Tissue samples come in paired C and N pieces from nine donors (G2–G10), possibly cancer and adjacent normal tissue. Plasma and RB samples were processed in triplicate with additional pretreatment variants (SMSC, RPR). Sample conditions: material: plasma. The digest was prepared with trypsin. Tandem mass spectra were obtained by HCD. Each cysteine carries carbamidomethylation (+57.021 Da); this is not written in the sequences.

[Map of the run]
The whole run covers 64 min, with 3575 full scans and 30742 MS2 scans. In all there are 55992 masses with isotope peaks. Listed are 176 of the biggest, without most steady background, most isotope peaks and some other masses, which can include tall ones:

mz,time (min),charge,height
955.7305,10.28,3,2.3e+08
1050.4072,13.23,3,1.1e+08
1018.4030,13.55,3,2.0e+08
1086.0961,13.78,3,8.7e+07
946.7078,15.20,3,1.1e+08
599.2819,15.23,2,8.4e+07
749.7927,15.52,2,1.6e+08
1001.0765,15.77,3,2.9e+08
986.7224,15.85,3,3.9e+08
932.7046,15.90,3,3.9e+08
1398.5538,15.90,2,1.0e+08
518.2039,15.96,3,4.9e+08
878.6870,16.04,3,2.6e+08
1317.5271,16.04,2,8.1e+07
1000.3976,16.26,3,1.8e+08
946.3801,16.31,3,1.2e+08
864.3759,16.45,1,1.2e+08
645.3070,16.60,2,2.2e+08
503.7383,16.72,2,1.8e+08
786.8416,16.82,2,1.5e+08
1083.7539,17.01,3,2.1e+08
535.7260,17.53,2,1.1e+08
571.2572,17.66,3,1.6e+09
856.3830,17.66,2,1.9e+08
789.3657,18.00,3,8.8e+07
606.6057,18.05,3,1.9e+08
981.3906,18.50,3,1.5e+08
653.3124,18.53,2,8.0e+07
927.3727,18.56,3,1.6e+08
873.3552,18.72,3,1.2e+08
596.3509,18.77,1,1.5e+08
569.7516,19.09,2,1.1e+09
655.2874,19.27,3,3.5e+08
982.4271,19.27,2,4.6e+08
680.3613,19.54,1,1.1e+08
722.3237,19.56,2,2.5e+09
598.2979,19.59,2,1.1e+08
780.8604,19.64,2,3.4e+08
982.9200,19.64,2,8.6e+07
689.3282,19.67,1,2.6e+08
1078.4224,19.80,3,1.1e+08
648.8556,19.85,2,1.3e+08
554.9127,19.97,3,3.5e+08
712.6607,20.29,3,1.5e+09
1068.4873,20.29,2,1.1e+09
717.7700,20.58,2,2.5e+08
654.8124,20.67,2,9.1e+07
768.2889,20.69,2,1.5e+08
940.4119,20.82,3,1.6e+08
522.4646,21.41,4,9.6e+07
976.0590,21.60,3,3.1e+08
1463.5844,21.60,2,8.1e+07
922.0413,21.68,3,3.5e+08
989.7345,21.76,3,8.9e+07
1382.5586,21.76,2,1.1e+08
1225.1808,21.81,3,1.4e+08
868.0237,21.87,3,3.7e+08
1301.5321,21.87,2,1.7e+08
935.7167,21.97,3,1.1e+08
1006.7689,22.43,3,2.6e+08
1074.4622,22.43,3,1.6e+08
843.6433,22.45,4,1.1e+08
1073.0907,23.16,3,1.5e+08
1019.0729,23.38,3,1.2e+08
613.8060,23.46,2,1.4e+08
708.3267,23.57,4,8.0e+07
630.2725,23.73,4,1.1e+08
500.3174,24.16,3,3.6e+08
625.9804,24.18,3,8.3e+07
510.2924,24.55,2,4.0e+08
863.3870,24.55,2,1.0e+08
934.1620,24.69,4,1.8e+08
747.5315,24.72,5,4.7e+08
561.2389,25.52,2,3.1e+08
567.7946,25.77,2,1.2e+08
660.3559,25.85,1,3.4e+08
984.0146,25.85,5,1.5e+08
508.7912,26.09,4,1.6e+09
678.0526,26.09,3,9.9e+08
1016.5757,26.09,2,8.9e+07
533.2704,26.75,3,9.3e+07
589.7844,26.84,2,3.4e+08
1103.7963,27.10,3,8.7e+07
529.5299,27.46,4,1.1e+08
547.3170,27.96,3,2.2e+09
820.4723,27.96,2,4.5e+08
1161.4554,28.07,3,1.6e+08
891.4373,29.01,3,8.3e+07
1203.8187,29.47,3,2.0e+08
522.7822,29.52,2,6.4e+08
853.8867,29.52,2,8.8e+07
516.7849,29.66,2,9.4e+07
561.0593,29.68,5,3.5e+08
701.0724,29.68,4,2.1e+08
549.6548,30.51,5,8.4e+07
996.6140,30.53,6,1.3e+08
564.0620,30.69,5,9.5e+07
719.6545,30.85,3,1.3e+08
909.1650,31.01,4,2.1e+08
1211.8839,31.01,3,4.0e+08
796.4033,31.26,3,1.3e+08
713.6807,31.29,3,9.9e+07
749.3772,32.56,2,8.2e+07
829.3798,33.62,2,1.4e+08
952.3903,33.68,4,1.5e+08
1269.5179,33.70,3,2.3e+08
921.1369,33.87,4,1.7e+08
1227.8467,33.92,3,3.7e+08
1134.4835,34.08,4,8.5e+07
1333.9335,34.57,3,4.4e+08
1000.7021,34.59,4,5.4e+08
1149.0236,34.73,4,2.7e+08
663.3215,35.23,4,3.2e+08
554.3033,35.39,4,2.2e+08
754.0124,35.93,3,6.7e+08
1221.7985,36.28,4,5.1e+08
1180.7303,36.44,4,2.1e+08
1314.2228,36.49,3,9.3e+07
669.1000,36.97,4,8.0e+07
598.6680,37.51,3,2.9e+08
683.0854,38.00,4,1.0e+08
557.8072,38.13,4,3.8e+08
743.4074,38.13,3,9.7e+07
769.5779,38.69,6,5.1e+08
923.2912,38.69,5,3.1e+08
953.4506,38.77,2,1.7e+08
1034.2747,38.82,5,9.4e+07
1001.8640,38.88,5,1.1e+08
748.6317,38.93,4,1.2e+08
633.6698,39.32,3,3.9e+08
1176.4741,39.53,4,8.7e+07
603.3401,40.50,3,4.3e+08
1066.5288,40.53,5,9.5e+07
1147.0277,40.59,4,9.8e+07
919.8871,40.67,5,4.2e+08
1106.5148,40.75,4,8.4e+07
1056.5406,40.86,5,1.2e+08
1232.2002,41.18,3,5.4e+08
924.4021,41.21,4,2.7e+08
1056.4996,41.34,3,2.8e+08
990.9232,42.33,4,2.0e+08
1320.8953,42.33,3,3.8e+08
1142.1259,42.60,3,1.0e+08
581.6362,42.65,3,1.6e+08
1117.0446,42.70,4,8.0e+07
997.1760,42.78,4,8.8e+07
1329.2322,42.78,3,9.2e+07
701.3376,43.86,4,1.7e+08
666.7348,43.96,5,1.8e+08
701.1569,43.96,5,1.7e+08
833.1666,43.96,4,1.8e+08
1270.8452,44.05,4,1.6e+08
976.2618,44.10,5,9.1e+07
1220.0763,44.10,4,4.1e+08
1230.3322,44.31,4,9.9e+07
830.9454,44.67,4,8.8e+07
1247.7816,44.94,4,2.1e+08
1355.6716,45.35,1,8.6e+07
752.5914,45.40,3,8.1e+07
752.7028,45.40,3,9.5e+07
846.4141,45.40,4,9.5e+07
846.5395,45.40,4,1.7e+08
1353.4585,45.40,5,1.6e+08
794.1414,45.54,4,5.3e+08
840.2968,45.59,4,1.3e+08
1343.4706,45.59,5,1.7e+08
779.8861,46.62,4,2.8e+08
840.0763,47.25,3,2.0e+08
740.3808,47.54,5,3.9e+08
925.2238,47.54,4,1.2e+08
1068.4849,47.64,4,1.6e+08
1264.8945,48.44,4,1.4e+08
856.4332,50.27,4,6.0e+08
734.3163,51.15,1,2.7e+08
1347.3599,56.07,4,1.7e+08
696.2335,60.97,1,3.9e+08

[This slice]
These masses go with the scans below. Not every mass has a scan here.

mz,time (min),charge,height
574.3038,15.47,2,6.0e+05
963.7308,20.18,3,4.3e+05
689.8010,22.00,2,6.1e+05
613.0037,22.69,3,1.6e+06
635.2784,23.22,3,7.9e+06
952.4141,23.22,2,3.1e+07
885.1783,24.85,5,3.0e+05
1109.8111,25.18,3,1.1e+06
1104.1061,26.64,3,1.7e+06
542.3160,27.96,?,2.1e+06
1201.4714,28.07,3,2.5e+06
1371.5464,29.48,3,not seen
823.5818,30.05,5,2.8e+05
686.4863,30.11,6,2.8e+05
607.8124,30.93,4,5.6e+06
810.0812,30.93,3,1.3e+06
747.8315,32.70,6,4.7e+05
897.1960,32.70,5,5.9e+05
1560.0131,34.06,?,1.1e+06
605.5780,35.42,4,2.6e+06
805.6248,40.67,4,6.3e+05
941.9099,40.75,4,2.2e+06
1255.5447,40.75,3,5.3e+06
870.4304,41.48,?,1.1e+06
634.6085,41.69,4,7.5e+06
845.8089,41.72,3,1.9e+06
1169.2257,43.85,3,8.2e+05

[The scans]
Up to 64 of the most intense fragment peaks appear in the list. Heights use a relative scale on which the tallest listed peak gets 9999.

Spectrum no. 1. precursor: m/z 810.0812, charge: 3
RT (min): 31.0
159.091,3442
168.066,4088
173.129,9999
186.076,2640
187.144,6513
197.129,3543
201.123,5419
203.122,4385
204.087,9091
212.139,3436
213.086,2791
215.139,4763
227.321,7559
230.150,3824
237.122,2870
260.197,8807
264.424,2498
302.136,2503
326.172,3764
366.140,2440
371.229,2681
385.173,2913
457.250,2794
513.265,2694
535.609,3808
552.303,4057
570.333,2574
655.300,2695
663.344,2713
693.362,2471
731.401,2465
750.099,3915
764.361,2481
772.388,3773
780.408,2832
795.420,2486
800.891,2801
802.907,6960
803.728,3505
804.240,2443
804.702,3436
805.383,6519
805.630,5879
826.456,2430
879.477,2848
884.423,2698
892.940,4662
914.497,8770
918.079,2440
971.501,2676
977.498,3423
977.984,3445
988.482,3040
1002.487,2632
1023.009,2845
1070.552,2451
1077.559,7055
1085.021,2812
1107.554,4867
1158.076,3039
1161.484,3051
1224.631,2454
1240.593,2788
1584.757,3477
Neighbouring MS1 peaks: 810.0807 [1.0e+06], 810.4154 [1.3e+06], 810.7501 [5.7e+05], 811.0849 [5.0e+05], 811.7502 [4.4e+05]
Matched peaks:
m/z 260.197: y2 +IK
m/z 552.303: y4 +YE
m/z 914.497: y7 +SFK
m/z 1077.559: y8 +Y
m/z 1224.631: y9 +F
m/z 663.344: y10²⁺ +T
m/z 1584.757: y13 +GSD
m/z 892.940: y15²⁺ +TV
m/z 1107.554: y19²⁺
m/z 1158.076: y20²⁺ +T
m/z 772.388: y20³⁺
m/z 215.139: b2 +IT
m/z 1085.021: b19²⁺
m/z 371.229: y3-H2O
m/z 884.423: y15-NH3²⁺
m/z 197.129: b2-H2O
m/z 326.172: b3-H2O
m/z 971.501: b10-NH3
m/z 187.144: a2
m/z 302.136: internal-TEA
Assignment: ITEATKTVGSDTFYSFKYEIK
Probability: 99%

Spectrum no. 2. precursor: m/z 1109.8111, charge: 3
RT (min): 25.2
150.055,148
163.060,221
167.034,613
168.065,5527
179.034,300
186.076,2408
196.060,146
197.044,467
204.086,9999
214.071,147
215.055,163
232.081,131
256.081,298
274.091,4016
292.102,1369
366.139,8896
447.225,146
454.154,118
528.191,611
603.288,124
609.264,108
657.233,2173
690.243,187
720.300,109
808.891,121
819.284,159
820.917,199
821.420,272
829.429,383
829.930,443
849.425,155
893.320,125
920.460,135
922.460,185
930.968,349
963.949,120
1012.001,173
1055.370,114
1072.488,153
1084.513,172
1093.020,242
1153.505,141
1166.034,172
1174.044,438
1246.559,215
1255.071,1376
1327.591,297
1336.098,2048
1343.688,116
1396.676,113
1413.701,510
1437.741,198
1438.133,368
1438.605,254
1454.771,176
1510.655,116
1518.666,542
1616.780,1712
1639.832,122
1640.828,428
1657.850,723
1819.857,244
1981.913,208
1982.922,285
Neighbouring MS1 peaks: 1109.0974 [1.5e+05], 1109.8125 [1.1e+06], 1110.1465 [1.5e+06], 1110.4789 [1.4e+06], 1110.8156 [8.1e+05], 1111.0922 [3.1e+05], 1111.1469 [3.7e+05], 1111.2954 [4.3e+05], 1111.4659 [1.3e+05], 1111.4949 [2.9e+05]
Matched peaks: none made
Assignment: no confident match

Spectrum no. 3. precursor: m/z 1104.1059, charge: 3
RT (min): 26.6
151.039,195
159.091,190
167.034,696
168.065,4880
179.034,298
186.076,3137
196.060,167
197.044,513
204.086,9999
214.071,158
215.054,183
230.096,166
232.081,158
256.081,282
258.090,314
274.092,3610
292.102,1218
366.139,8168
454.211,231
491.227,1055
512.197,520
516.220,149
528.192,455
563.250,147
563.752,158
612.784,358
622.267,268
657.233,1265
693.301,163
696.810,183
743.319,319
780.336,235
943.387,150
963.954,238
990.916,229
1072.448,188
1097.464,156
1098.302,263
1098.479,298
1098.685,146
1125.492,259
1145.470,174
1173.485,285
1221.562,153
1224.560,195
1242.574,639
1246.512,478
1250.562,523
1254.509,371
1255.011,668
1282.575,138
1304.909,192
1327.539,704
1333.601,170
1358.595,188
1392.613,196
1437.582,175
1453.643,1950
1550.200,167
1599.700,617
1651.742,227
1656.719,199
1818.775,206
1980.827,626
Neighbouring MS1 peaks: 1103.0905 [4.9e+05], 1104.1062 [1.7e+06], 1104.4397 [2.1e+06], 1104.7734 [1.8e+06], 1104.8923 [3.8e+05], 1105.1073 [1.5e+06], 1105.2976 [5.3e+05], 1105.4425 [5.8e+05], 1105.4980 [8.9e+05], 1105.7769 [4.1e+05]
Matched peaks:
m/z 491.227: y4
m/z 622.267: y5 +M
m/z 693.301: y6 +A
m/z 780.336: y7 +S
m/z 454.211: b4-NH3
m/z 743.319: b7-NH3
m/z 168.065: HexNAc-2H2O oxonium
m/z 186.076: HexNAc-H2O oxonium
m/z 204.086: HexNAc oxonium
m/z 274.092: NeuAc-H2O oxonium
m/z 292.102: NeuAc oxonium
m/z 366.139: HexHexNAc oxonium
m/z 512.197: HexHexNAcFuc oxonium
m/z 528.192: Hex2HexNAc oxonium
m/z 657.233: HexHexNAcNeuAc oxonium
m/z 990.916: Y4²⁺
m/z 1250.562: Y0
m/z 1453.643: Y1
m/z 1599.700: Y1+Fuc
m/z 1656.719: Y2
m/z 1818.775: Y3
m/z 1980.827: Y4
m/z 159.091: immonium W
Assignment: LGN[Glycan:HexNAc4Hex5Fuc1NeuAc1]WSAMPSCK
Probability: 90%

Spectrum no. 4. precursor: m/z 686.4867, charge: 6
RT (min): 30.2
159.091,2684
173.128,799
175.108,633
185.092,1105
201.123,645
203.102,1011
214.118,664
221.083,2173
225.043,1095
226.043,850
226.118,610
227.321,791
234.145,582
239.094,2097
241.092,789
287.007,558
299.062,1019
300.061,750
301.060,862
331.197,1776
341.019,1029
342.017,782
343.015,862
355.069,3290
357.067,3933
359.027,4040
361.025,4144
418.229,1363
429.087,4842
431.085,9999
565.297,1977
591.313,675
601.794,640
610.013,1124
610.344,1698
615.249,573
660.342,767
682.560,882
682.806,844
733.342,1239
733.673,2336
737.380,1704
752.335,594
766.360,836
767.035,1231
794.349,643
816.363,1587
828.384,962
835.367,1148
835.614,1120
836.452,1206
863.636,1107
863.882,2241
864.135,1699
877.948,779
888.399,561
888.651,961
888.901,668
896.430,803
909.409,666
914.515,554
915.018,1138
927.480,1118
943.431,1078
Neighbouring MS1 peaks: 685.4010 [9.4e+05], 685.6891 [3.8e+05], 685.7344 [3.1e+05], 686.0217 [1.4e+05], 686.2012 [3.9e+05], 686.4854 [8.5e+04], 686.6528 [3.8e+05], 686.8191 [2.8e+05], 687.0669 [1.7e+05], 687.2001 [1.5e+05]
Matched peaks:
m/z 234.145: y2 +SK
m/z 331.197: y3 +P
m/z 418.229: y4 +S
m/z 565.297: y5 +F
m/z 733.342: y19³⁺
m/z 766.360: y20³⁺ +V
m/z 828.384: y21³⁺ +W
m/z 214.118: b2 +VN
m/z 752.335: b12²⁺
m/z 816.363: b13²⁺ +Q
m/z 909.409: b14²⁺ +W
m/z 159.091: immonium W
m/z 733.673: y19³⁺ isotope
Assignment: VNYKDRSPCYGYQWVSEEHEEAHHTAYLVFSPSK
Probability: 90%

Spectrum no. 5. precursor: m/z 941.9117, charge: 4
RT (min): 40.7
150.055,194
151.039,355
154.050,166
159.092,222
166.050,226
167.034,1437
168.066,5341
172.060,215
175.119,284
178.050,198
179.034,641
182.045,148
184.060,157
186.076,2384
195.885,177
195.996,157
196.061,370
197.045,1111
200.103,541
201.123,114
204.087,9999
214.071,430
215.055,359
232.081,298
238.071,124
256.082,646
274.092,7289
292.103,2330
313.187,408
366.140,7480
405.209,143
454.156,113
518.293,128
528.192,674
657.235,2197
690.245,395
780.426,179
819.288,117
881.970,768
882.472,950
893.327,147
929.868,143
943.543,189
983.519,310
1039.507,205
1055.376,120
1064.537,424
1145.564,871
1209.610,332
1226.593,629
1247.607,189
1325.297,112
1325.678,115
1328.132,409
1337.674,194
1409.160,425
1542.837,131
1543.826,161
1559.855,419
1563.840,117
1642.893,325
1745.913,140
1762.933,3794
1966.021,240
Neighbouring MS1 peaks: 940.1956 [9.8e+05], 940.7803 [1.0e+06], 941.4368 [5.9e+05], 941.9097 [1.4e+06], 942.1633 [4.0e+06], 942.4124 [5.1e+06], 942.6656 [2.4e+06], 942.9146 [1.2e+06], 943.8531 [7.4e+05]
Matched peaks:
m/z 175.119: y1 +R
m/z 405.209: y3 +TE
m/z 518.293: y4 +L
m/z 200.103: b2 +AQ
m/z 313.187: b3 +L
m/z 168.066: HexNAc-2H2O oxonium
m/z 186.076: HexNAc-H2O oxonium
m/z 204.087: HexNAc oxonium
m/z 274.092: NeuAc-H2O oxonium
m/z 292.103: NeuAc oxonium
m/z 366.140: HexHexNAc oxonium
m/z 528.192: Hex2HexNAc oxonium
m/z 657.235: HexHexNAcNeuAc oxonium
m/z 780.426: Y0²⁺
m/z 881.970: Y1²⁺
m/z 983.519: Y2²⁺
m/z 1064.537: Y3²⁺
m/z 1145.564: Y4²⁺
m/z 1226.593: Y5²⁺
m/z 1559.855: Y0
m/z 1762.933: Y1
m/z 1966.021: Y2
m/z 882.472: Y1²⁺ isotope
Assignment: AQLLQGLGFN[Glycan:HexNAc4Hex5NeuAc2]LTER
Probability: 90%

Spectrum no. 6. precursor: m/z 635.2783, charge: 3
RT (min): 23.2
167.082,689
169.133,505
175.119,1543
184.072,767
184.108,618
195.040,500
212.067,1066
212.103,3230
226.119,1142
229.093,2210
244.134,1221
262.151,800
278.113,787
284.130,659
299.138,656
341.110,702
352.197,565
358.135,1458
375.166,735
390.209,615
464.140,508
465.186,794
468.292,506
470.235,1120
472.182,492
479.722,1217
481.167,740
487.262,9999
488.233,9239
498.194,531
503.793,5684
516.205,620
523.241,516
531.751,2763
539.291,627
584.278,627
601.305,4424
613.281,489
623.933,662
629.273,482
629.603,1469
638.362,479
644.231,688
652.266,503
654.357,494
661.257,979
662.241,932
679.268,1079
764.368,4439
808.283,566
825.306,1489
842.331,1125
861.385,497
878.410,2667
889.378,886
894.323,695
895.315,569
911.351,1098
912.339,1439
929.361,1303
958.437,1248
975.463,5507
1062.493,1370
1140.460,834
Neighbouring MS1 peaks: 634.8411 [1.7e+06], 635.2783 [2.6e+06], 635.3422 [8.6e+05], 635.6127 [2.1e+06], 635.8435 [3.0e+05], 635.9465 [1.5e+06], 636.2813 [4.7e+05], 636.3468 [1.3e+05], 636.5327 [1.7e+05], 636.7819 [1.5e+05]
Matched peaks:
m/z 175.119: y1 +R
m/z 262.151: y2 +S
m/z 390.209: y3 +Q
m/z 487.262: y4 +P
m/z 244.134: y4²⁺
m/z 601.305: y5 +N
m/z 764.368: y6 +Y
m/z 878.410: y7 +N
m/z 975.463: y8 +P
m/z 488.233: y8²⁺
m/z 1062.493: y9 +S
m/z 531.751: y9²⁺
m/z 613.281: y10²⁺ +Y
m/z 229.093: b2 +NN
m/z 358.135: b3 +E
m/z 516.205: b5 +GT
m/z 679.268: b6 +Y
m/z 842.331: b7 +Y
m/z 929.361: b8 +S
m/z 1140.460: b10 +PN
m/z 470.235: y4-NH3
m/z 584.278: y5-NH3
m/z 861.385: y7-NH3
m/z 958.437: y8-NH3
m/z 479.722: y8-NH3²⁺
m/z 523.241: y9-NH3²⁺
m/z 212.067: b2-NH3
m/z 341.110: b3-NH3
m/z 498.194: b5-H2O
m/z 661.257: b6-H2O
m/z 662.241: b6-NH3
m/z 825.306: b7-NH3
m/z 911.351: b8-H2O
m/z 912.339: b8-NH3
m/z 629.273: prec-H2O³⁺
m/z 629.603: prec-NH3³⁺
m/z 184.108: internal-PN-CO
m/z 212.103: internal-PN
m/z 226.119: internal-PQ
m/z 278.113: internal-NY
m/z 375.166: internal-PNY
Assignment: NNEGTYYSPNYNPQSR
Probability: 99%

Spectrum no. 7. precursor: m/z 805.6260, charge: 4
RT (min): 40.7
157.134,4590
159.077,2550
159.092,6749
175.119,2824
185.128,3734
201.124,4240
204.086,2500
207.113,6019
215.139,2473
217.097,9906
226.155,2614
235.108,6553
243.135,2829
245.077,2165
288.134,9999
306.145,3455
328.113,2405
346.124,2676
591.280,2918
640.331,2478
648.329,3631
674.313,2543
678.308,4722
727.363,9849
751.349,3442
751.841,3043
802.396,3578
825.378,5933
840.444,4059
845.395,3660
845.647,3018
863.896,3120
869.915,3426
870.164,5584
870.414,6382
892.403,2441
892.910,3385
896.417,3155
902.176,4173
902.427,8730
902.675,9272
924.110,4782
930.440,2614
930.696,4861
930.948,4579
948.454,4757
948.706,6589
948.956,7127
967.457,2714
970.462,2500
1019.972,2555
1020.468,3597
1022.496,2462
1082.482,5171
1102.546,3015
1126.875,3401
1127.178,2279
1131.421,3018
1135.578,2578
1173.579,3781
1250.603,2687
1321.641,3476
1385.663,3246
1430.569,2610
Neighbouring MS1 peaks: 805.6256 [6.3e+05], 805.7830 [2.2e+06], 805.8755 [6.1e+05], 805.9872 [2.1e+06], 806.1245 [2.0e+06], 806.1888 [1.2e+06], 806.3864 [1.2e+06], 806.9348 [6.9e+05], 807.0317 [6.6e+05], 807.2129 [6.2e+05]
Matched peaks:
m/z 591.280: y4
m/z 678.308: y5 +S
m/z 825.378: y6 +F
m/z 896.417: y7 +A
m/z 967.457: y8 +A
m/z 1082.482: y9 +D
m/z 751.349: b12²⁺
m/z 863.896: b14²⁺ +PQ
m/z 892.403: b15²⁺ +G
m/z 1019.972: b18²⁺ +PSA
m/z 159.092: immonium W
m/z 892.910: b15²⁺ isotope
m/z 1020.468: b18²⁺ isotope
Assignment: DGWHSWPIAHQWPQGPSAVDAAFSWEEK
Probability: 90%
Likely also present: FGSYCPTTCGIADFLSTYQTK/3 at m/z 806.37, with y5 640.331, y6 727.363, y7 840.444, y9 1102.546, b10 1131.421, y10 1173.579, b13 1430.569

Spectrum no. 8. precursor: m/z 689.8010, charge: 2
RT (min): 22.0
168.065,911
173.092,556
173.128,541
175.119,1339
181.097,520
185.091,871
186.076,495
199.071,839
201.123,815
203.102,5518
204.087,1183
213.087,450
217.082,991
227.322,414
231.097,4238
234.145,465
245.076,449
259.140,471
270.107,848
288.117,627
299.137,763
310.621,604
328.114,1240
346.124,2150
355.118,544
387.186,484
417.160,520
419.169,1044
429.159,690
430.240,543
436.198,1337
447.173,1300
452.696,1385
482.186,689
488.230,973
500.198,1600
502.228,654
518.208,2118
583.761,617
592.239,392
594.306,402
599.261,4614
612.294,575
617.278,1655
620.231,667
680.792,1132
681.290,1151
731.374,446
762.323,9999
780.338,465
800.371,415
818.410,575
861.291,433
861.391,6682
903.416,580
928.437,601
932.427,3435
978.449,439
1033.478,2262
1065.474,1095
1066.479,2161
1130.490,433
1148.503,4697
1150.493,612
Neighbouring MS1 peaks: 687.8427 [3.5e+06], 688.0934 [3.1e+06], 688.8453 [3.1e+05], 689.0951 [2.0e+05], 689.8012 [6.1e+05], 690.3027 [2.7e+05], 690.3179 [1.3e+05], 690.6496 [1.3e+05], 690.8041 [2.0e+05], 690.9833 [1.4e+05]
Matched peaks:
m/z 175.119: y1 +R
m/z 436.198: y3 +CT
m/z 599.261: y4 +Y
m/z 762.323: y5 +Y
m/z 861.391: y6 +V
m/z 932.427: y7 +A
m/z 1033.478: y8 +T
m/z 1148.503: y9 +D
m/z 231.097: b2 +TE
m/z 346.124: b3 +D
m/z 447.173: b4 +T
m/z 518.208: b5 +A
m/z 617.278: b6 +V
m/z 780.338: b7 +Y
m/z 259.140: y2-NH3
m/z 419.169: y3-NH3
m/z 1130.490: y9-H2O
m/z 213.087: b2-H2O
m/z 328.114: b3-H2O
m/z 429.159: b4-H2O
m/z 500.198: b5-H2O
m/z 203.102: a2
m/z 680.792: prec-H2O²⁺
m/z 681.290: prec-NH3²⁺
m/z 173.092: internal-TA
m/z 199.071: internal-DT-H2O
m/z 217.082: internal-DT
m/z 245.076: internal-ED
m/z 270.107: internal-DTA-H2O
m/z 288.117: internal-DTA
m/z 387.186: internal-DTAV
m/z 417.160: internal-EDTA
Assignment: TEDTAVYYCTR
Probability: 99%

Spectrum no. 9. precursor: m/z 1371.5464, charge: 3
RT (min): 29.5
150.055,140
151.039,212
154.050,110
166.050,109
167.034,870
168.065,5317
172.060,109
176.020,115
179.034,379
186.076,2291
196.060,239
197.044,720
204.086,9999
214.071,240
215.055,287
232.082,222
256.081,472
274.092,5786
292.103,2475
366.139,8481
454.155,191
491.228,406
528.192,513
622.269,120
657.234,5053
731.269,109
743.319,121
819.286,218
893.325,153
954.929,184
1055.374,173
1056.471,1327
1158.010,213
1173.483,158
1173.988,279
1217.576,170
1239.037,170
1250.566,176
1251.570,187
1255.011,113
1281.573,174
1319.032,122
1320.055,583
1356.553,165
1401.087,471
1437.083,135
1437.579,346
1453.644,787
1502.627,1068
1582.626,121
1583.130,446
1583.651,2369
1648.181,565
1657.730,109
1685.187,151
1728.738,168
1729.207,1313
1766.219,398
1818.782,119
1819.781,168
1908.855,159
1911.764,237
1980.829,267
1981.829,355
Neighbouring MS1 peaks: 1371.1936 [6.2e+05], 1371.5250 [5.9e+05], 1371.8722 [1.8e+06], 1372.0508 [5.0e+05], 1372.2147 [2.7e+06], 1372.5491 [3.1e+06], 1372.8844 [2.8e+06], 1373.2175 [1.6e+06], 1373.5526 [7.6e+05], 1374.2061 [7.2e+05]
Matched peaks:
m/z 491.228: y4
m/z 622.269: y5 +M
m/z 743.319: b7-NH3
m/z 168.065: HexNAc-2H2O oxonium
m/z 186.076: HexNAc-H2O oxonium
m/z 204.086: HexNAc oxonium
m/z 274.092: NeuAc-H2O oxonium
m/z 292.103: NeuAc oxonium
m/z 366.139: HexHexNAc oxonium
m/z 528.192: Hex2HexNAc oxonium
m/z 657.234: HexHexNAcNeuAc oxonium
m/z 1250.566: Y0
m/z 1453.644: Y1
m/z 1818.782: Y3
m/z 1980.829: Y4
m/z 1251.570: Y0 isotope
m/z 1819.781: Y3 isotope
m/z 1981.829: Y4 isotope
Assignment: LGNWSAMPSCK plus an N-glycan near 2862 Da; its composition is open
Probability: 90%

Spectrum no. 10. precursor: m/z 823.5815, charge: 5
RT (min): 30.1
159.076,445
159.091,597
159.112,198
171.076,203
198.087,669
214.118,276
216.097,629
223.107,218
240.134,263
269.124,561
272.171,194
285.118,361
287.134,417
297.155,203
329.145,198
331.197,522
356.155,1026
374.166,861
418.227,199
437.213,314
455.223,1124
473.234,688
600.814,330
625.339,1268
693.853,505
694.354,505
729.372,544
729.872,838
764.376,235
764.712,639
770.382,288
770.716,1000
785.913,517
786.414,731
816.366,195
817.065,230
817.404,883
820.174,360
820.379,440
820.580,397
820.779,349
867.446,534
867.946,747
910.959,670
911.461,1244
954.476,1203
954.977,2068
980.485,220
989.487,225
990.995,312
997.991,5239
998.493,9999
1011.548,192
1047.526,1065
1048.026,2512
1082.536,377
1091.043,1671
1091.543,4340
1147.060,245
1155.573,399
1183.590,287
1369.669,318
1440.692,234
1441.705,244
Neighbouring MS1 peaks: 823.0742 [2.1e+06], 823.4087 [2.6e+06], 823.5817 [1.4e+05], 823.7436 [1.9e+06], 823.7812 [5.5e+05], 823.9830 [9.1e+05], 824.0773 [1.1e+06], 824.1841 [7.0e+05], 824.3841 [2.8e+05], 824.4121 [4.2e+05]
The same neutral mass as scan 4, in a different charge state and at about the same time. The peaks in common include scan 4's b2, b13²⁺, y3 and y4.
Matched peaks:
m/z 331.197: y3 +PSK
m/z 418.227: y4 +S
m/z 1011.548: y9
m/z 625.339: y11²⁺ +HT
m/z 693.853: y12²⁺ +H
m/z 729.372: y13²⁺ +A
m/z 214.118: b2 +VN
m/z 816.366: b13²⁺
m/z 1369.669: y12-NH3
m/z 820.174: prec-NH3⁵⁺
m/z 159.091: immonium W
m/z 694.354: y12²⁺ isotope
m/z 729.872: y13²⁺ isotope
m/z 820.379: prec-NH3⁵⁺ isotope
m/z 820.580: prec-NH3⁵⁺ 2nd isotope
m/z 820.779: prec-NH3⁵⁺ 3rd isotope
Assignment: VNYKDRSPCYGYQWVSEEHEEAHHTAYLVFSPSK
Probability: 60%
Could also be: something else, probability 40%

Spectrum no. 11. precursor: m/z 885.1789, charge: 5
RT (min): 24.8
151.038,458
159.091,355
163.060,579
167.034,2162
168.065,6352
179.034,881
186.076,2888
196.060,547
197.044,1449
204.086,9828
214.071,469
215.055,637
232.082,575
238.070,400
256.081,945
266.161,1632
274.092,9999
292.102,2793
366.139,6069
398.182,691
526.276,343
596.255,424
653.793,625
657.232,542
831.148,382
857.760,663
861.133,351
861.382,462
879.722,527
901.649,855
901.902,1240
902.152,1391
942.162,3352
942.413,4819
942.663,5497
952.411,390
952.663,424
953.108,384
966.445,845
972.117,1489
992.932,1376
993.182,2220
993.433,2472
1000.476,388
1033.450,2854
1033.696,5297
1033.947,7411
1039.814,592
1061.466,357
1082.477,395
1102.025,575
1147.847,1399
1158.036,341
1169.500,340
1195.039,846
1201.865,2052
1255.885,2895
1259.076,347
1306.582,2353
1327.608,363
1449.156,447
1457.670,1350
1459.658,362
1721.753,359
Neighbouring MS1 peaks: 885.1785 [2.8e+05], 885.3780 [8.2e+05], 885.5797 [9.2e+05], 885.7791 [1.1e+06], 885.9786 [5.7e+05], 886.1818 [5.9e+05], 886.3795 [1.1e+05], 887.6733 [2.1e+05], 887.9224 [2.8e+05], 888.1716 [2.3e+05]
Matched peaks:
m/z 596.255: y4
m/z 966.445: y7 +LQE
m/z 1306.582: y11
m/z 653.793: y11²⁺
m/z 398.182: b3 +YPH
m/z 526.276: b4 +K
m/z 168.065: HexNAc-2H2O oxonium
m/z 186.076: HexNAc-H2O oxonium
m/z 204.086: HexNAc oxonium
m/z 274.092: NeuAc-H2O oxonium
m/z 292.102: NeuAc oxonium
m/z 366.139: HexHexNAc oxonium
m/z 657.232: HexHexNAcNeuAc oxonium
m/z 861.133: Y4⁴⁺
m/z 901.649: Y5⁴⁺
m/z 972.117: Y1³⁺
m/z 1039.814: Y2³⁺
m/z 1147.847: Y4³⁺
m/z 1201.865: Y5³⁺
m/z 1457.670: Y1²⁺
m/z 266.161: internal-HK
m/z 861.382: Y4⁴⁺ isotope
m/z 901.902: Y5⁴⁺ isotope
m/z 902.152: Y5⁴⁺ 2nd isotope
Assignment: YPHKPEINSTTHPGADLQENFCR and an N-glycan of composition HexNAc3Hex5NeuAc1 (+1710.598 Da), position not fixed by the fragments
Probability: 90%

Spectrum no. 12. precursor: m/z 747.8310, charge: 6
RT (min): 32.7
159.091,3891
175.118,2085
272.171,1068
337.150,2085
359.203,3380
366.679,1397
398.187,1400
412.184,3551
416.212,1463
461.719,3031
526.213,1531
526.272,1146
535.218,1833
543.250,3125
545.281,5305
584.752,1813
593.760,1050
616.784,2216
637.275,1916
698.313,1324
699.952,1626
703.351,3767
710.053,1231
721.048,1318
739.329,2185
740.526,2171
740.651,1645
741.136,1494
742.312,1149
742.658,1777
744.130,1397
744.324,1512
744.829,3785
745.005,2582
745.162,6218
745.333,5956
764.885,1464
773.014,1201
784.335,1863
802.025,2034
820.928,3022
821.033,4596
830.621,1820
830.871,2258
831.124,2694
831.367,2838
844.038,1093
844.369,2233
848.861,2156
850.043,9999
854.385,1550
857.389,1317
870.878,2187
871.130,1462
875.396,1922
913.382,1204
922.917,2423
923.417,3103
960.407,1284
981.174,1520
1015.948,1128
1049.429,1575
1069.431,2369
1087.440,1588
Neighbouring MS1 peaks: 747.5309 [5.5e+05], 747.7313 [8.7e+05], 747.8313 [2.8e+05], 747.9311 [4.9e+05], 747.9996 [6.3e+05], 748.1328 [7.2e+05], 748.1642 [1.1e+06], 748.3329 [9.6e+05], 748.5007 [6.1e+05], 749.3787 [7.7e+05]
Matched peaks:
m/z 175.118: y1 +R
m/z 272.171: y2 +P
m/z 359.203: y3 +S
m/z 545.281: y4 +W
m/z 703.351: y6 +GT
m/z 875.396: y8 +GD
m/z 526.272: b5
m/z 412.184: b7²⁺ +HC
m/z 461.719: b8²⁺ +V
m/z 543.250: b9²⁺ +Y
m/z 616.784: b10²⁺ +F
m/z 698.313: b11²⁺ +Y
m/z 784.335: b13²⁺ +GD
m/z 848.861: b14²⁺ +E
m/z 857.389: y8-H2O
m/z 744.829: prec-H2O⁶⁺
m/z 159.091: immonium W
Assignment: SRPANHCVYFYGDEISFSCHETSRFSAICQGDGTWSPR
Probability: 90%

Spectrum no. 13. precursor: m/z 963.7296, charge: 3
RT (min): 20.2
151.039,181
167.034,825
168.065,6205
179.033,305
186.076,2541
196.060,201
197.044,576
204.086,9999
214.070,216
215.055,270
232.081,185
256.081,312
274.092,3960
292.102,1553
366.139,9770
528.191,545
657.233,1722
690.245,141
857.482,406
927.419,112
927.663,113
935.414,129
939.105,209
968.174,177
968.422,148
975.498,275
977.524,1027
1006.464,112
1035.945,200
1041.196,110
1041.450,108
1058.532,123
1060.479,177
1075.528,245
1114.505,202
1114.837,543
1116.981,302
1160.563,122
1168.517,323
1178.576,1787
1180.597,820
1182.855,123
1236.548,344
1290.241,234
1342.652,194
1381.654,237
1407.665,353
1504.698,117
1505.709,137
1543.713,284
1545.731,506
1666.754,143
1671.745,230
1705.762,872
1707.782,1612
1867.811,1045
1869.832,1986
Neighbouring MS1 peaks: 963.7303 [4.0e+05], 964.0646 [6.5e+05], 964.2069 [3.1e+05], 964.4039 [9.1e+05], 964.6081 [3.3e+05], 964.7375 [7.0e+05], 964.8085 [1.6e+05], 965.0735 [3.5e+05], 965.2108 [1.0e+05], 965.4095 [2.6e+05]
Matched peaks: none made
Assignment: none found

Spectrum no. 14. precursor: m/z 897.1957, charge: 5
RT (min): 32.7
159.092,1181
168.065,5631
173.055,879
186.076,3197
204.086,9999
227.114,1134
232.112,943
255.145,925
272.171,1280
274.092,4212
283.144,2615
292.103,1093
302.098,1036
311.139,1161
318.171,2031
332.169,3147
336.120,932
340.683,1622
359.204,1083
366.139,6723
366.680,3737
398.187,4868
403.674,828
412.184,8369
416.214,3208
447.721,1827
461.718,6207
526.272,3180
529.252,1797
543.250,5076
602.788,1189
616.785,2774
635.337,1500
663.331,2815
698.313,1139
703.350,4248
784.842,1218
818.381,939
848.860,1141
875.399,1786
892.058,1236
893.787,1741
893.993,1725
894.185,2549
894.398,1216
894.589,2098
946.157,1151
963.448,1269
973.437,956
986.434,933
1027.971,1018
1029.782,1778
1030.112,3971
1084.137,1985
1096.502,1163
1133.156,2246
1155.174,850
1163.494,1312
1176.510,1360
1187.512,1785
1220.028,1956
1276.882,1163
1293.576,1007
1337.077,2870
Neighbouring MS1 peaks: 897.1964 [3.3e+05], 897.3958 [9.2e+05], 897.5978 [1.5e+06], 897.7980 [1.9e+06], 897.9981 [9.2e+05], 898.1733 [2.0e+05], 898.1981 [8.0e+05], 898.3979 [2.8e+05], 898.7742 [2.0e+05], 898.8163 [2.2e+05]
The same neutral mass as scan 12, at another charge and at about the same time. Shared peaks include scan 12's b9²⁺, b10²⁺, b11²⁺, b14²⁺, y2, y3, y6 and y8.
Matched peaks:
m/z 272.171: y2 +PR
m/z 359.204: y3 +S
m/z 703.350: y6 +GTW
m/z 818.381: y7 +D
m/z 875.399: y8 +G
m/z 1163.494: y10 +CQ
m/z 963.448: y17²⁺
m/z 1027.971: y18²⁺ +E
m/z 1096.502: y19²⁺ +H
m/z 1176.510: y20²⁺ +C
m/z 1220.028: y21²⁺ +S
m/z 1337.077: y23²⁺ +SF
m/z 1029.782: y27³⁺
m/z 1084.137: y28³⁺ +Y
m/z 1133.156: y29³⁺ +F
m/z 1187.512: y30³⁺ +Y
m/z 526.272: b5
m/z 663.331: b6 +H
m/z 332.169: b6²⁺
m/z 412.184: b7²⁺ +C
m/z 461.718: b8²⁺ +V
m/z 543.250: b9²⁺ +Y
m/z 616.785: b10²⁺ +F
m/z 698.313: b11²⁺ +Y
m/z 848.860: b14²⁺ +GDE
m/z 255.145: y2-NH3
m/z 986.434: y9-NH3
m/z 227.114: b2-NH3
m/z 403.674: b7-NH3²⁺
m/z 635.337: a6
m/z 893.787: prec-NH3⁵⁺
m/z 173.055: internal-GD
m/z 283.144: internal-YF-CO
m/z 302.098: internal-GDE
m/z 311.139: internal-YF
m/z 336.120: internal-YGD
m/z 159.092: immonium W
m/z 893.993: prec-NH3⁵⁺ isotope
m/z 1030.112: y27³⁺ isotope
Assignment: SRPANHCVYFYGDEISFSCHETSRFSAICQGDGTWSPR
Probability: 99%

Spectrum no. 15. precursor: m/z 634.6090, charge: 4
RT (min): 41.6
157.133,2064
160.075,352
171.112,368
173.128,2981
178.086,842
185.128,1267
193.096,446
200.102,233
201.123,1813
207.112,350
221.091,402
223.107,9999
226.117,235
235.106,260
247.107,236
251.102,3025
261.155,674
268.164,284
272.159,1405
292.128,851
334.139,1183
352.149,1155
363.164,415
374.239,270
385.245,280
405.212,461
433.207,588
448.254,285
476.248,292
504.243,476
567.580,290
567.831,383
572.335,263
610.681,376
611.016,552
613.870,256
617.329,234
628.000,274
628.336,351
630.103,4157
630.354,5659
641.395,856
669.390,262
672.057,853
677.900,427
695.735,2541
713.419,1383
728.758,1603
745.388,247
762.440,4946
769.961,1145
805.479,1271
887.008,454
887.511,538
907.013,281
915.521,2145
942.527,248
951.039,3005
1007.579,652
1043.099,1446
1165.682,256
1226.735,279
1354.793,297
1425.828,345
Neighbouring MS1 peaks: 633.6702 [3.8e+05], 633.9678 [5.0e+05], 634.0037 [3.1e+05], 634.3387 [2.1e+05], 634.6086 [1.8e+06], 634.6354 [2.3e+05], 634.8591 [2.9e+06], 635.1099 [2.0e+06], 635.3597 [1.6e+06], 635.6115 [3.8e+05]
Matched peaks:
m/z 261.155: y2 +NK
m/z 374.239: y3 +L
m/z 641.395: y6 +GPL
m/z 385.245: y7²⁺ +K
m/z 1226.735: y11
m/z 613.870: y11²⁺
m/z 1354.793: y12 +Q
m/z 677.900: y12²⁺
m/z 1425.828: y13 +A
m/z 713.419: y13²⁺
m/z 769.961: y14²⁺ +L
m/z 805.479: y15²⁺ +A
m/z 887.008: y16²⁺ +Y
m/z 915.521: y17²⁺ +G
m/z 610.681: y17³⁺
m/z 951.039: y18²⁺ +A
m/z 1007.579: y19²⁺ +I
m/z 672.057: y19³⁺
m/z 1043.099: y20²⁺ +A
m/z 695.735: y20³⁺
m/z 728.758: y21³⁺ +V
m/z 762.440: y22³⁺ +T
m/z 251.102: b2 +SY
m/z 352.149: b3 +T
m/z 669.390: y12-NH3²⁺
m/z 907.013: y17-NH3²⁺
m/z 942.527: y18-NH3²⁺
m/z 334.139: b3-H2O
m/z 433.207: b4-H2O
m/z 504.243: b5-H2O
m/z 617.329: b6-H2O
m/z 745.388: b8-H2O
m/z 223.107: a2
m/z 630.103: prec-H2O⁴⁺
m/z 630.354: prec-NH3⁴⁺
m/z 157.133: internal-AI-CO
m/z 171.112: internal-VA
m/z 173.128: internal-TV-CO
m/z 185.128: internal-AI
m/z 193.096: internal-GY-CO
m/z 200.102: internal-AQ
m/z 201.123: internal-TV
m/z 207.112: internal-YA-CO
m/z 221.091: internal-GY
m/z 235.106: internal-YA
m/z 268.164: internal-GPL
m/z 272.159: internal-TVA
m/z 292.128: internal-AGY
m/z 363.164: internal-AGYA
m/z 405.212: internal-IAGY
m/z 611.016: y17³⁺ isotope
m/z 887.511: y16²⁺ isotope
Assignment: SYTVAIAGYALAQMGRLKGPLLNK
Probability: 99%

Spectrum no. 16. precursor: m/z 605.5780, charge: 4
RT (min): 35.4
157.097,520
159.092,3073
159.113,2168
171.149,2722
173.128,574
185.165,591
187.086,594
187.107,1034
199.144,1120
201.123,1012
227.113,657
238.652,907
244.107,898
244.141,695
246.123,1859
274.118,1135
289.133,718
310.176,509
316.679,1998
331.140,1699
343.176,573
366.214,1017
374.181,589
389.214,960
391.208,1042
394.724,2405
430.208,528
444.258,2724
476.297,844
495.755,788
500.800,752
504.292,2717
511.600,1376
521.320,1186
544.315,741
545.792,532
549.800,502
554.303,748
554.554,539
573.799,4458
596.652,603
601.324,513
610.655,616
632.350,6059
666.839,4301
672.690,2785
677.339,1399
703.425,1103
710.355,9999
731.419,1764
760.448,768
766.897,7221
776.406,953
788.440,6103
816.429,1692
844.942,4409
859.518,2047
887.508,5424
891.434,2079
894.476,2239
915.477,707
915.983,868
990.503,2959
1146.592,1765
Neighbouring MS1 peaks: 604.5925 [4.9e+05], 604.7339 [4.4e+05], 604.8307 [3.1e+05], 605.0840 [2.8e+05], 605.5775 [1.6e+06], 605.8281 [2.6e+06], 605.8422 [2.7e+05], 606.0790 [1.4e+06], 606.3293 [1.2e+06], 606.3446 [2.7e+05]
Matched peaks:
m/z 389.214: y3 +NQK
m/z 677.339: y5 +CK
m/z 776.406: y6 +V
m/z 891.434: y7 +D
m/z 990.503: y8 +V
m/z 495.755: y8²⁺
m/z 1146.592: y10 +GV
m/z 573.799: y10²⁺
m/z 666.839: y11²⁺ +W
m/z 710.355: y12²⁺ +S
m/z 766.897: y13²⁺ +I
m/z 511.600: y13³⁺
m/z 816.429: y14²⁺ +V
m/z 844.942: y15²⁺ +G
m/z 894.476: y16²⁺ +V
m/z 596.652: y16³⁺
m/z 244.141: b2 +SR
m/z 391.208: b3 +F
m/z 504.292: b4 +I
m/z 632.350: b5 +Q
m/z 316.679: b5²⁺
m/z 731.419: b6 +V
m/z 366.214: b6²⁺
m/z 788.440: b7 +G
m/z 394.724: b7²⁺
m/z 887.508: b8 +V
m/z 444.258: b8²⁺
m/z 500.800: b9²⁺ +I
m/z 544.315: b10²⁺ +S
m/z 227.113: b2-NH3
m/z 374.181: b3-NH3
m/z 476.297: a4
m/z 703.425: a6
m/z 760.448: a7
m/z 859.518: a8
m/z 601.324: prec-NH3⁴⁺
m/z 157.097: internal-VG
m/z 171.149: internal-VV-CO
m/z 173.128: internal-IS-CO
m/z 199.144: internal-VV
m/z 201.123: internal-IS
m/z 244.107: internal-WG
m/z 246.123: internal-SW-CO
m/z 274.118: internal-SW
m/z 289.133: internal-CK
m/z 331.140: internal-SWG
m/z 343.176: internal-WGV
m/z 430.208: internal-SWGV
m/z 159.092: immonium W
Assignment: SRFIQVGVISWGVVDVCKNQK
Probability: 99%

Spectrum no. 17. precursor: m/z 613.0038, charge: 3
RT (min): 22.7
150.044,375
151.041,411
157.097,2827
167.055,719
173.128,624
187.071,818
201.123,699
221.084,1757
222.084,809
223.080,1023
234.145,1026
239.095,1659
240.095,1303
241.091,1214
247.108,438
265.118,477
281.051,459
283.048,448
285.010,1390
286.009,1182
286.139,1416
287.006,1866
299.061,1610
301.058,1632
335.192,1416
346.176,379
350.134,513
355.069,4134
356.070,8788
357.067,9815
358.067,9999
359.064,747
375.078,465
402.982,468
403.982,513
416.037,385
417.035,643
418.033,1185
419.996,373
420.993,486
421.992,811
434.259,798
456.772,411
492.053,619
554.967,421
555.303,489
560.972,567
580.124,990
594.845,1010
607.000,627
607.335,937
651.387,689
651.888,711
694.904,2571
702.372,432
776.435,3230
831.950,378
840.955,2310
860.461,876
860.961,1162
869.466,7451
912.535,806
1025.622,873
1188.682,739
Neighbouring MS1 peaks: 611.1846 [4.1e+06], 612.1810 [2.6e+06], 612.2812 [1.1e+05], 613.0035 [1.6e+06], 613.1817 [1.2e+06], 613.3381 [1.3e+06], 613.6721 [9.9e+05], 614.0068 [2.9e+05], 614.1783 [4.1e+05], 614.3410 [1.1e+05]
Matched peaks:
m/z 234.145: y2 +SK
m/z 335.192: y3 +T
m/z 434.259: y4 +V
m/z 912.535: y8
m/z 456.772: y8²⁺
m/z 1025.622: y9 +I
m/z 1188.682: y10 +Y
m/z 594.845: y10²⁺
m/z 651.387: y11²⁺ +L
m/z 694.904: y12²⁺ +S
m/z 776.435: y13²⁺ +Y
m/z 840.955: y14²⁺ +E
m/z 560.972: y14³⁺
m/z 869.466: y15²⁺ +G
m/z 157.097: b2 +VG
m/z 286.139: b3 +E
m/z 702.372: b12²⁺
m/z 831.950: y14-H2O²⁺
m/z 860.461: y15-H2O²⁺
m/z 607.000: prec-H2O³⁺
m/z 350.134: internal-GEY
m/z 607.335: prec-H2O³⁺ isotope
m/z 651.888: y11²⁺ isotope
m/z 860.961: y15-H2O²⁺ isotope
Assignment: VGEYSLYIGRHKVTSK
Probability: 99%

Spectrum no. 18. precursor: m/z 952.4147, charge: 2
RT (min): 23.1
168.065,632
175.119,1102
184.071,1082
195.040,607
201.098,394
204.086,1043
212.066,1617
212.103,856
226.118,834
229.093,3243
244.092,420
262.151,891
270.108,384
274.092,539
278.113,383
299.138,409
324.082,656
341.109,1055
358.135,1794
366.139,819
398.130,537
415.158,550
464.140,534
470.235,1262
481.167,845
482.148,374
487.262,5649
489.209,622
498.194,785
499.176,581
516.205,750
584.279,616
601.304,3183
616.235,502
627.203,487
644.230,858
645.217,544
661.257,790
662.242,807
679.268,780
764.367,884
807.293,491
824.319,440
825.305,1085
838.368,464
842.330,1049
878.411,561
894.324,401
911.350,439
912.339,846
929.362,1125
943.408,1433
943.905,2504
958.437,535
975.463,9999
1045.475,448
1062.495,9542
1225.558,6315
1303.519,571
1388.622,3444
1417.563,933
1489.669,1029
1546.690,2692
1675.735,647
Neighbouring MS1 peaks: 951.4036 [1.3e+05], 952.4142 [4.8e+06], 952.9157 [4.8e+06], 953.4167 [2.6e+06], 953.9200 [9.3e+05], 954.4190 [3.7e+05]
Same neutral mass as scan 6, in a different charge state and at about the same time. The peaks in common include scan 6's y1, y2, y4, y5, y6, y7, y8 and y9.
Matched peaks:
m/z 175.119: y1 +R
m/z 262.151: y2 +S
m/z 487.262: y4 +PQ
m/z 601.304: y5 +N
m/z 764.367: y6 +Y
m/z 878.411: y7 +N
m/z 975.463: y8 +P
m/z 1062.495: y9 +S
m/z 1225.558: y10 +Y
m/z 1388.622: y11 +Y
m/z 1489.669: y12 +T
m/z 1546.690: y13 +G
m/z 1675.735: y14 +E
m/z 838.368: y14²⁺
m/z 229.093: b2 +NN
m/z 358.135: b3 +E
m/z 415.158: b4 +G
m/z 516.205: b5 +T
m/z 679.268: b6 +Y
m/z 842.330: b7 +Y
m/z 929.362: b8 +S
m/z 1303.519: b11 +PNY
m/z 1417.563: b12 +N
m/z 470.235: y4-NH3
m/z 584.279: y5-NH3
m/z 958.437: y8-NH3
m/z 1045.475: y9-NH3
m/z 212.066: b2-NH3
m/z 341.109: b3-NH3
m/z 398.130: b4-NH3
m/z 498.194: b5-H2O
m/z 499.176: b5-NH3
m/z 661.257: b6-H2O
m/z 662.242: b6-NH3
m/z 824.319: b7-H2O
m/z 825.305: b7-NH3
m/z 911.350: b8-H2O
m/z 912.339: b8-NH3
m/z 201.098: a2
m/z 943.408: prec-H2O²⁺
m/z 943.905: prec-NH3²⁺
m/z 212.103: internal-PN
m/z 226.118: internal-PQ
m/z 244.092: internal-NE
m/z 278.113: internal-NY
m/z 489.209: internal-PNYN
Assignment: NNEGTYYSPNYNPQSR
Probability: 99%

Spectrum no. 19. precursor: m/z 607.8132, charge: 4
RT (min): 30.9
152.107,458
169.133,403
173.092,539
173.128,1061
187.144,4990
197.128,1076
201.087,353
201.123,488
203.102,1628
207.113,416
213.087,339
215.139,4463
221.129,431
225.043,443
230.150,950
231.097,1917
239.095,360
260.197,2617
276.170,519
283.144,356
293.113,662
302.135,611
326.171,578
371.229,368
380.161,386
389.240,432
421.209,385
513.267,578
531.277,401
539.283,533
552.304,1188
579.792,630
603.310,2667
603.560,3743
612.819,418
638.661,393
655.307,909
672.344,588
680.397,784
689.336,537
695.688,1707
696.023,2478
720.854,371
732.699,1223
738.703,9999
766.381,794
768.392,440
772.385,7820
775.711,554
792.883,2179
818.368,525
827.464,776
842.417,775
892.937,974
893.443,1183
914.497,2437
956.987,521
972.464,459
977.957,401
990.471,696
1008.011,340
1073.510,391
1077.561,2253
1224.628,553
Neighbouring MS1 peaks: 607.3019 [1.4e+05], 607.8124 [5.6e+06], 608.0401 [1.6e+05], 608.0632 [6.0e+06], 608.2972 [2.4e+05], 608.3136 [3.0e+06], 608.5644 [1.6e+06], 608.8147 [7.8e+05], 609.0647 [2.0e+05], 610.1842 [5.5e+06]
The same neutral mass as scan 1, in a different charge state and at about the same time. The peaks in common include that scan's b2, y2, y4, y7, y8, y9, y15²⁺ and y20³⁺.
Matched peaks:
m/z 260.197: y2 +IK
m/z 389.240: y3 +E
m/z 552.304: y4 +Y
m/z 680.397: y5 +K
m/z 827.464: y6 +F
m/z 914.497: y7 +S
m/z 1077.561: y8 +Y
m/z 539.283: y8²⁺
m/z 1224.628: y9 +F
m/z 612.819: y9²⁺
m/z 720.854: y11²⁺ +DT
m/z 792.883: y13²⁺ +GS
m/z 842.417: y14²⁺ +V
m/z 892.937: y15²⁺ +T
m/z 956.987: y16²⁺ +K
m/z 695.688: y18³⁺ +AT
m/z 738.703: y19³⁺ +E
m/z 772.385: y20³⁺ +T
m/z 215.139: b2 +IT
m/z 371.229: y3-H2O
m/z 197.128: b2-H2O
m/z 326.171: b3-H2O
m/z 187.144: a2
m/z 603.310: prec-H2O⁴⁺
m/z 603.560: prec-NH3⁴⁺
m/z 173.092: internal-AT
m/z 173.128: internal-TV-CO
m/z 201.087: internal-EA
m/z 201.123: internal-TV
m/z 203.102: internal-TE-CO
m/z 213.087: internal-TE-H2O
m/z 230.150: internal-TK
m/z 231.097: internal-TE
m/z 276.170: internal-FK
m/z 293.113: internal-YE
m/z 302.135: internal-TEA
m/z 421.209: internal-KYE
m/z 696.023: y18³⁺ isotope
m/z 893.443: y15²⁺ isotope
Assignment: ITEATKTVGSDTFYSFKYEIK
Probability: 99%

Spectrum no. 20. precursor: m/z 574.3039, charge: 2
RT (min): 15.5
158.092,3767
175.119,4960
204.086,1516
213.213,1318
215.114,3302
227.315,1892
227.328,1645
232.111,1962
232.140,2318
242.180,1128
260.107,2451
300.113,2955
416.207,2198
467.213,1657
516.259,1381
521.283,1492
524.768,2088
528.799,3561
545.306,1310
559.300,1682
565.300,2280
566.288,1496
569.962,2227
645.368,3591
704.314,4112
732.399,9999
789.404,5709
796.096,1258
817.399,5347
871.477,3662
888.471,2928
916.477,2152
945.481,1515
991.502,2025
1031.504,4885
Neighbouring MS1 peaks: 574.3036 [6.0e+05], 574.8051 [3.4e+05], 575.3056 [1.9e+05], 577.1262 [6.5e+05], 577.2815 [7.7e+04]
Matched peaks:
m/z 175.119: y1 +R
m/z 232.140: y2 +G
m/z 645.368: y7
m/z 732.399: y8 +S
m/z 524.768: y10²⁺ +CR
m/z 260.107: b2 +VC
m/z 416.207: b3 +R
m/z 704.314: b7
m/z 817.399: b8 +L
m/z 158.092: y1-NH3
m/z 215.114: y2-NH3
m/z 871.477: y9-NH3
m/z 1031.504: y10-NH3
m/z 516.259: y10-NH3²⁺
m/z 232.111: a2
m/z 789.404: a8
m/z 565.300: prec-H2O²⁺
Assignment: VCRSGSGLVGR
Probability: 99%

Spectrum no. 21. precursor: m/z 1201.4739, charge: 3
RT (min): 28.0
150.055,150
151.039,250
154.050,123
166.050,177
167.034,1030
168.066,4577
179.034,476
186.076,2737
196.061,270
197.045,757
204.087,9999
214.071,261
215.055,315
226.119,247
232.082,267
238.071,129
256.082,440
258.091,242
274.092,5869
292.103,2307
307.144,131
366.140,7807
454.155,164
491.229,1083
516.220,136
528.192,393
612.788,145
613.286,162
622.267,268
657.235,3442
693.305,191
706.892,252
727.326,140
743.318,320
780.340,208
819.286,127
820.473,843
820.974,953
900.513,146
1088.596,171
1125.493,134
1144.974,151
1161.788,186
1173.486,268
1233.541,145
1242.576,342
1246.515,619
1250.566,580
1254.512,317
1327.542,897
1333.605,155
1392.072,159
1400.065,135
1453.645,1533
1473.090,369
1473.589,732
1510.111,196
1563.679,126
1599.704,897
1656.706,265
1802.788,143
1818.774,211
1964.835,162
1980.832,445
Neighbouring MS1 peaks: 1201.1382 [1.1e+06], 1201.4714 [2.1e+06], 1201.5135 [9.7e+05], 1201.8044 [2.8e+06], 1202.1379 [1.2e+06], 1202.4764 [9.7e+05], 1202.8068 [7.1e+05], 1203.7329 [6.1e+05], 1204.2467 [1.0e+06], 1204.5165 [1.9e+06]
Matched peaks:
m/z 307.144: y2 +CK
m/z 491.229: y4 +PS
m/z 622.267: y5 +M
m/z 693.305: y6 +A
m/z 780.340: y7 +S
m/z 743.318: b7-NH3
m/z 168.066: HexNAc-2H2O oxonium
m/z 186.076: HexNAc-H2O oxonium
m/z 204.087: HexNAc oxonium
m/z 274.092: NeuAc-H2O oxonium
m/z 292.103: NeuAc oxonium
m/z 366.140: HexHexNAc oxonium
m/z 528.192: Hex2HexNAc oxonium
m/z 657.235: HexHexNAcNeuAc oxonium
m/z 727.326: Y1²⁺
m/z 1250.566: Y0
m/z 1453.645: Y1
m/z 1599.704: Y1+Fuc
m/z 1656.706: Y2
m/z 1802.788: Y2+Fuc
m/z 1818.774: Y3
m/z 1980.832: Y4
Assignment: LGN[Glycan:HexNAc4Hex5Fuc1NeuAc2]WSAMPSCK with an M+1 precursor
Probability: 90%

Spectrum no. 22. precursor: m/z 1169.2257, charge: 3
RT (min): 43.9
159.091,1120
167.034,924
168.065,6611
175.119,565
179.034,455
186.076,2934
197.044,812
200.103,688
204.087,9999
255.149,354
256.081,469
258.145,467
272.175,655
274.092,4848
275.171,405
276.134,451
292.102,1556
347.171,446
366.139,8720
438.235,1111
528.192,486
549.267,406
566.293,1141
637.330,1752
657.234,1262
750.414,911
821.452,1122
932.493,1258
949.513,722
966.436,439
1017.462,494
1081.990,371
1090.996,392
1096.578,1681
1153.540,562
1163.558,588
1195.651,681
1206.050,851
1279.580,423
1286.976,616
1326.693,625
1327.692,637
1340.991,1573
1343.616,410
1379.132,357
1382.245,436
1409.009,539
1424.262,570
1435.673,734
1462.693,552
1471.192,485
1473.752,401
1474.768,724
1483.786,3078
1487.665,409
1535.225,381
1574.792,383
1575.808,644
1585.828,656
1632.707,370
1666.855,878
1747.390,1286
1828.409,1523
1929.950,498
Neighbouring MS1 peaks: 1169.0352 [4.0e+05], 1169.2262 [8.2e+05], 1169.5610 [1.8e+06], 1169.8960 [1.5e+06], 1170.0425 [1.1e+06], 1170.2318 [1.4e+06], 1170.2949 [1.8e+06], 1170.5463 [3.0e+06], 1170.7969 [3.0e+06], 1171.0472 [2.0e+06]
Matched peaks:
m/z 275.171: y2 +QK
m/z 438.235: y3 +Y
m/z 566.293: y4 +Q
m/z 637.330: y5 +A
m/z 750.414: y6 +L
m/z 821.452: y7 +A
m/z 949.513: y8 +Q
m/z 1096.578: y9 +F
m/z 1195.651: y10 +V
m/z 1326.693: y11 +M
m/z 1473.752: y12 +F
m/z 1574.792: y13 +T
m/z 1153.540: b8
m/z 1487.665: b12
m/z 966.436: b17²⁺
m/z 258.145: y2-NH3
m/z 549.267: y4-NH3
m/z 1081.990: b19-NH3²⁺
m/z 272.175: a2
m/z 1163.558: prec-NH3³⁺
m/z 347.171: internal-FQA
m/z 159.091: immonium W
m/z 1327.692: y11 isotope
m/z 1575.808: y13 isotope
Assignment: WLNEQRYYGGGYGSTQATFMVFQALAQYQK
Probability: 90%

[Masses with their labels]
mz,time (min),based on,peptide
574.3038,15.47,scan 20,VCRSGSGLVGR
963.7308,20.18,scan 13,unknown
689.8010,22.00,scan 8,TEDTAVYYCTR
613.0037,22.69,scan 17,VGEYSLYIGRHKVTSK
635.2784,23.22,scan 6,NNEGTYYSPNYNPQSR
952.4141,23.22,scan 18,NNEGTYYSPNYNPQSR
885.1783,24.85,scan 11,YPHKPEINSTTHPGADLQENFCR + an N-glycan of composition HexNAc3Hex5NeuAc1 (+1710.598 Da) (site open)
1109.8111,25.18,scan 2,unknown
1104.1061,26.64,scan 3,LGN[Glycan:HexNAc4Hex5Fuc1NeuAc1]WSAMPSCK
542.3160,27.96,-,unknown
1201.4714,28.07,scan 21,LGN[Glycan:HexNAc4Hex5Fuc1NeuAc2]WSAMPSCK with an M+1 precursor
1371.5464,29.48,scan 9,"LGNWSAMPSCK with an N-glycan of about 2862 Da, composition not settled"
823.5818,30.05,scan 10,VNYKDRSPCYGYQWVSEEHEEAHHTAYLVFSPSK (uncertain)
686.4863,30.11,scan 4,VNYKDRSPCYGYQWVSEEHEEAHHTAYLVFSPSK
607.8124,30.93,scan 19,ITEATKTVGSDTFYSFKYEIK
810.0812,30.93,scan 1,ITEATKTVGSDTFYSFKYEIK
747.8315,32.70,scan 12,SRPANHCVYFYGDEISFSCHETSRFSAICQGDGTWSPR
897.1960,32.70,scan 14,SRPANHCVYFYGDEISFSCHETSRFSAICQGDGTWSPR
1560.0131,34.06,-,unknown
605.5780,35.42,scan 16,SRFIQVGVISWGVVDVCKNQK
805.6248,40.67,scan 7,DGWHSWPIAHQWPQGPSAVDAAFSWEEK
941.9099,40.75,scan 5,AQLLQGLGFN[Glycan:HexNAc4Hex5NeuAc2]LTER
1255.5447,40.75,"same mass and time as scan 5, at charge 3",AQLLQGLGFN[Glycan:HexNAc4Hex5NeuAc2]LTER
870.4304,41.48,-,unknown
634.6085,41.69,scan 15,SYTVAIAGYALAQMGRLKGPLLNK
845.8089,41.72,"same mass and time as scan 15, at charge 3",SYTVAIAGYALAQMGRLKGPLLNK
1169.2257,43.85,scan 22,WLNEQRYYGGGYGSTQATFMVFQALAQYQK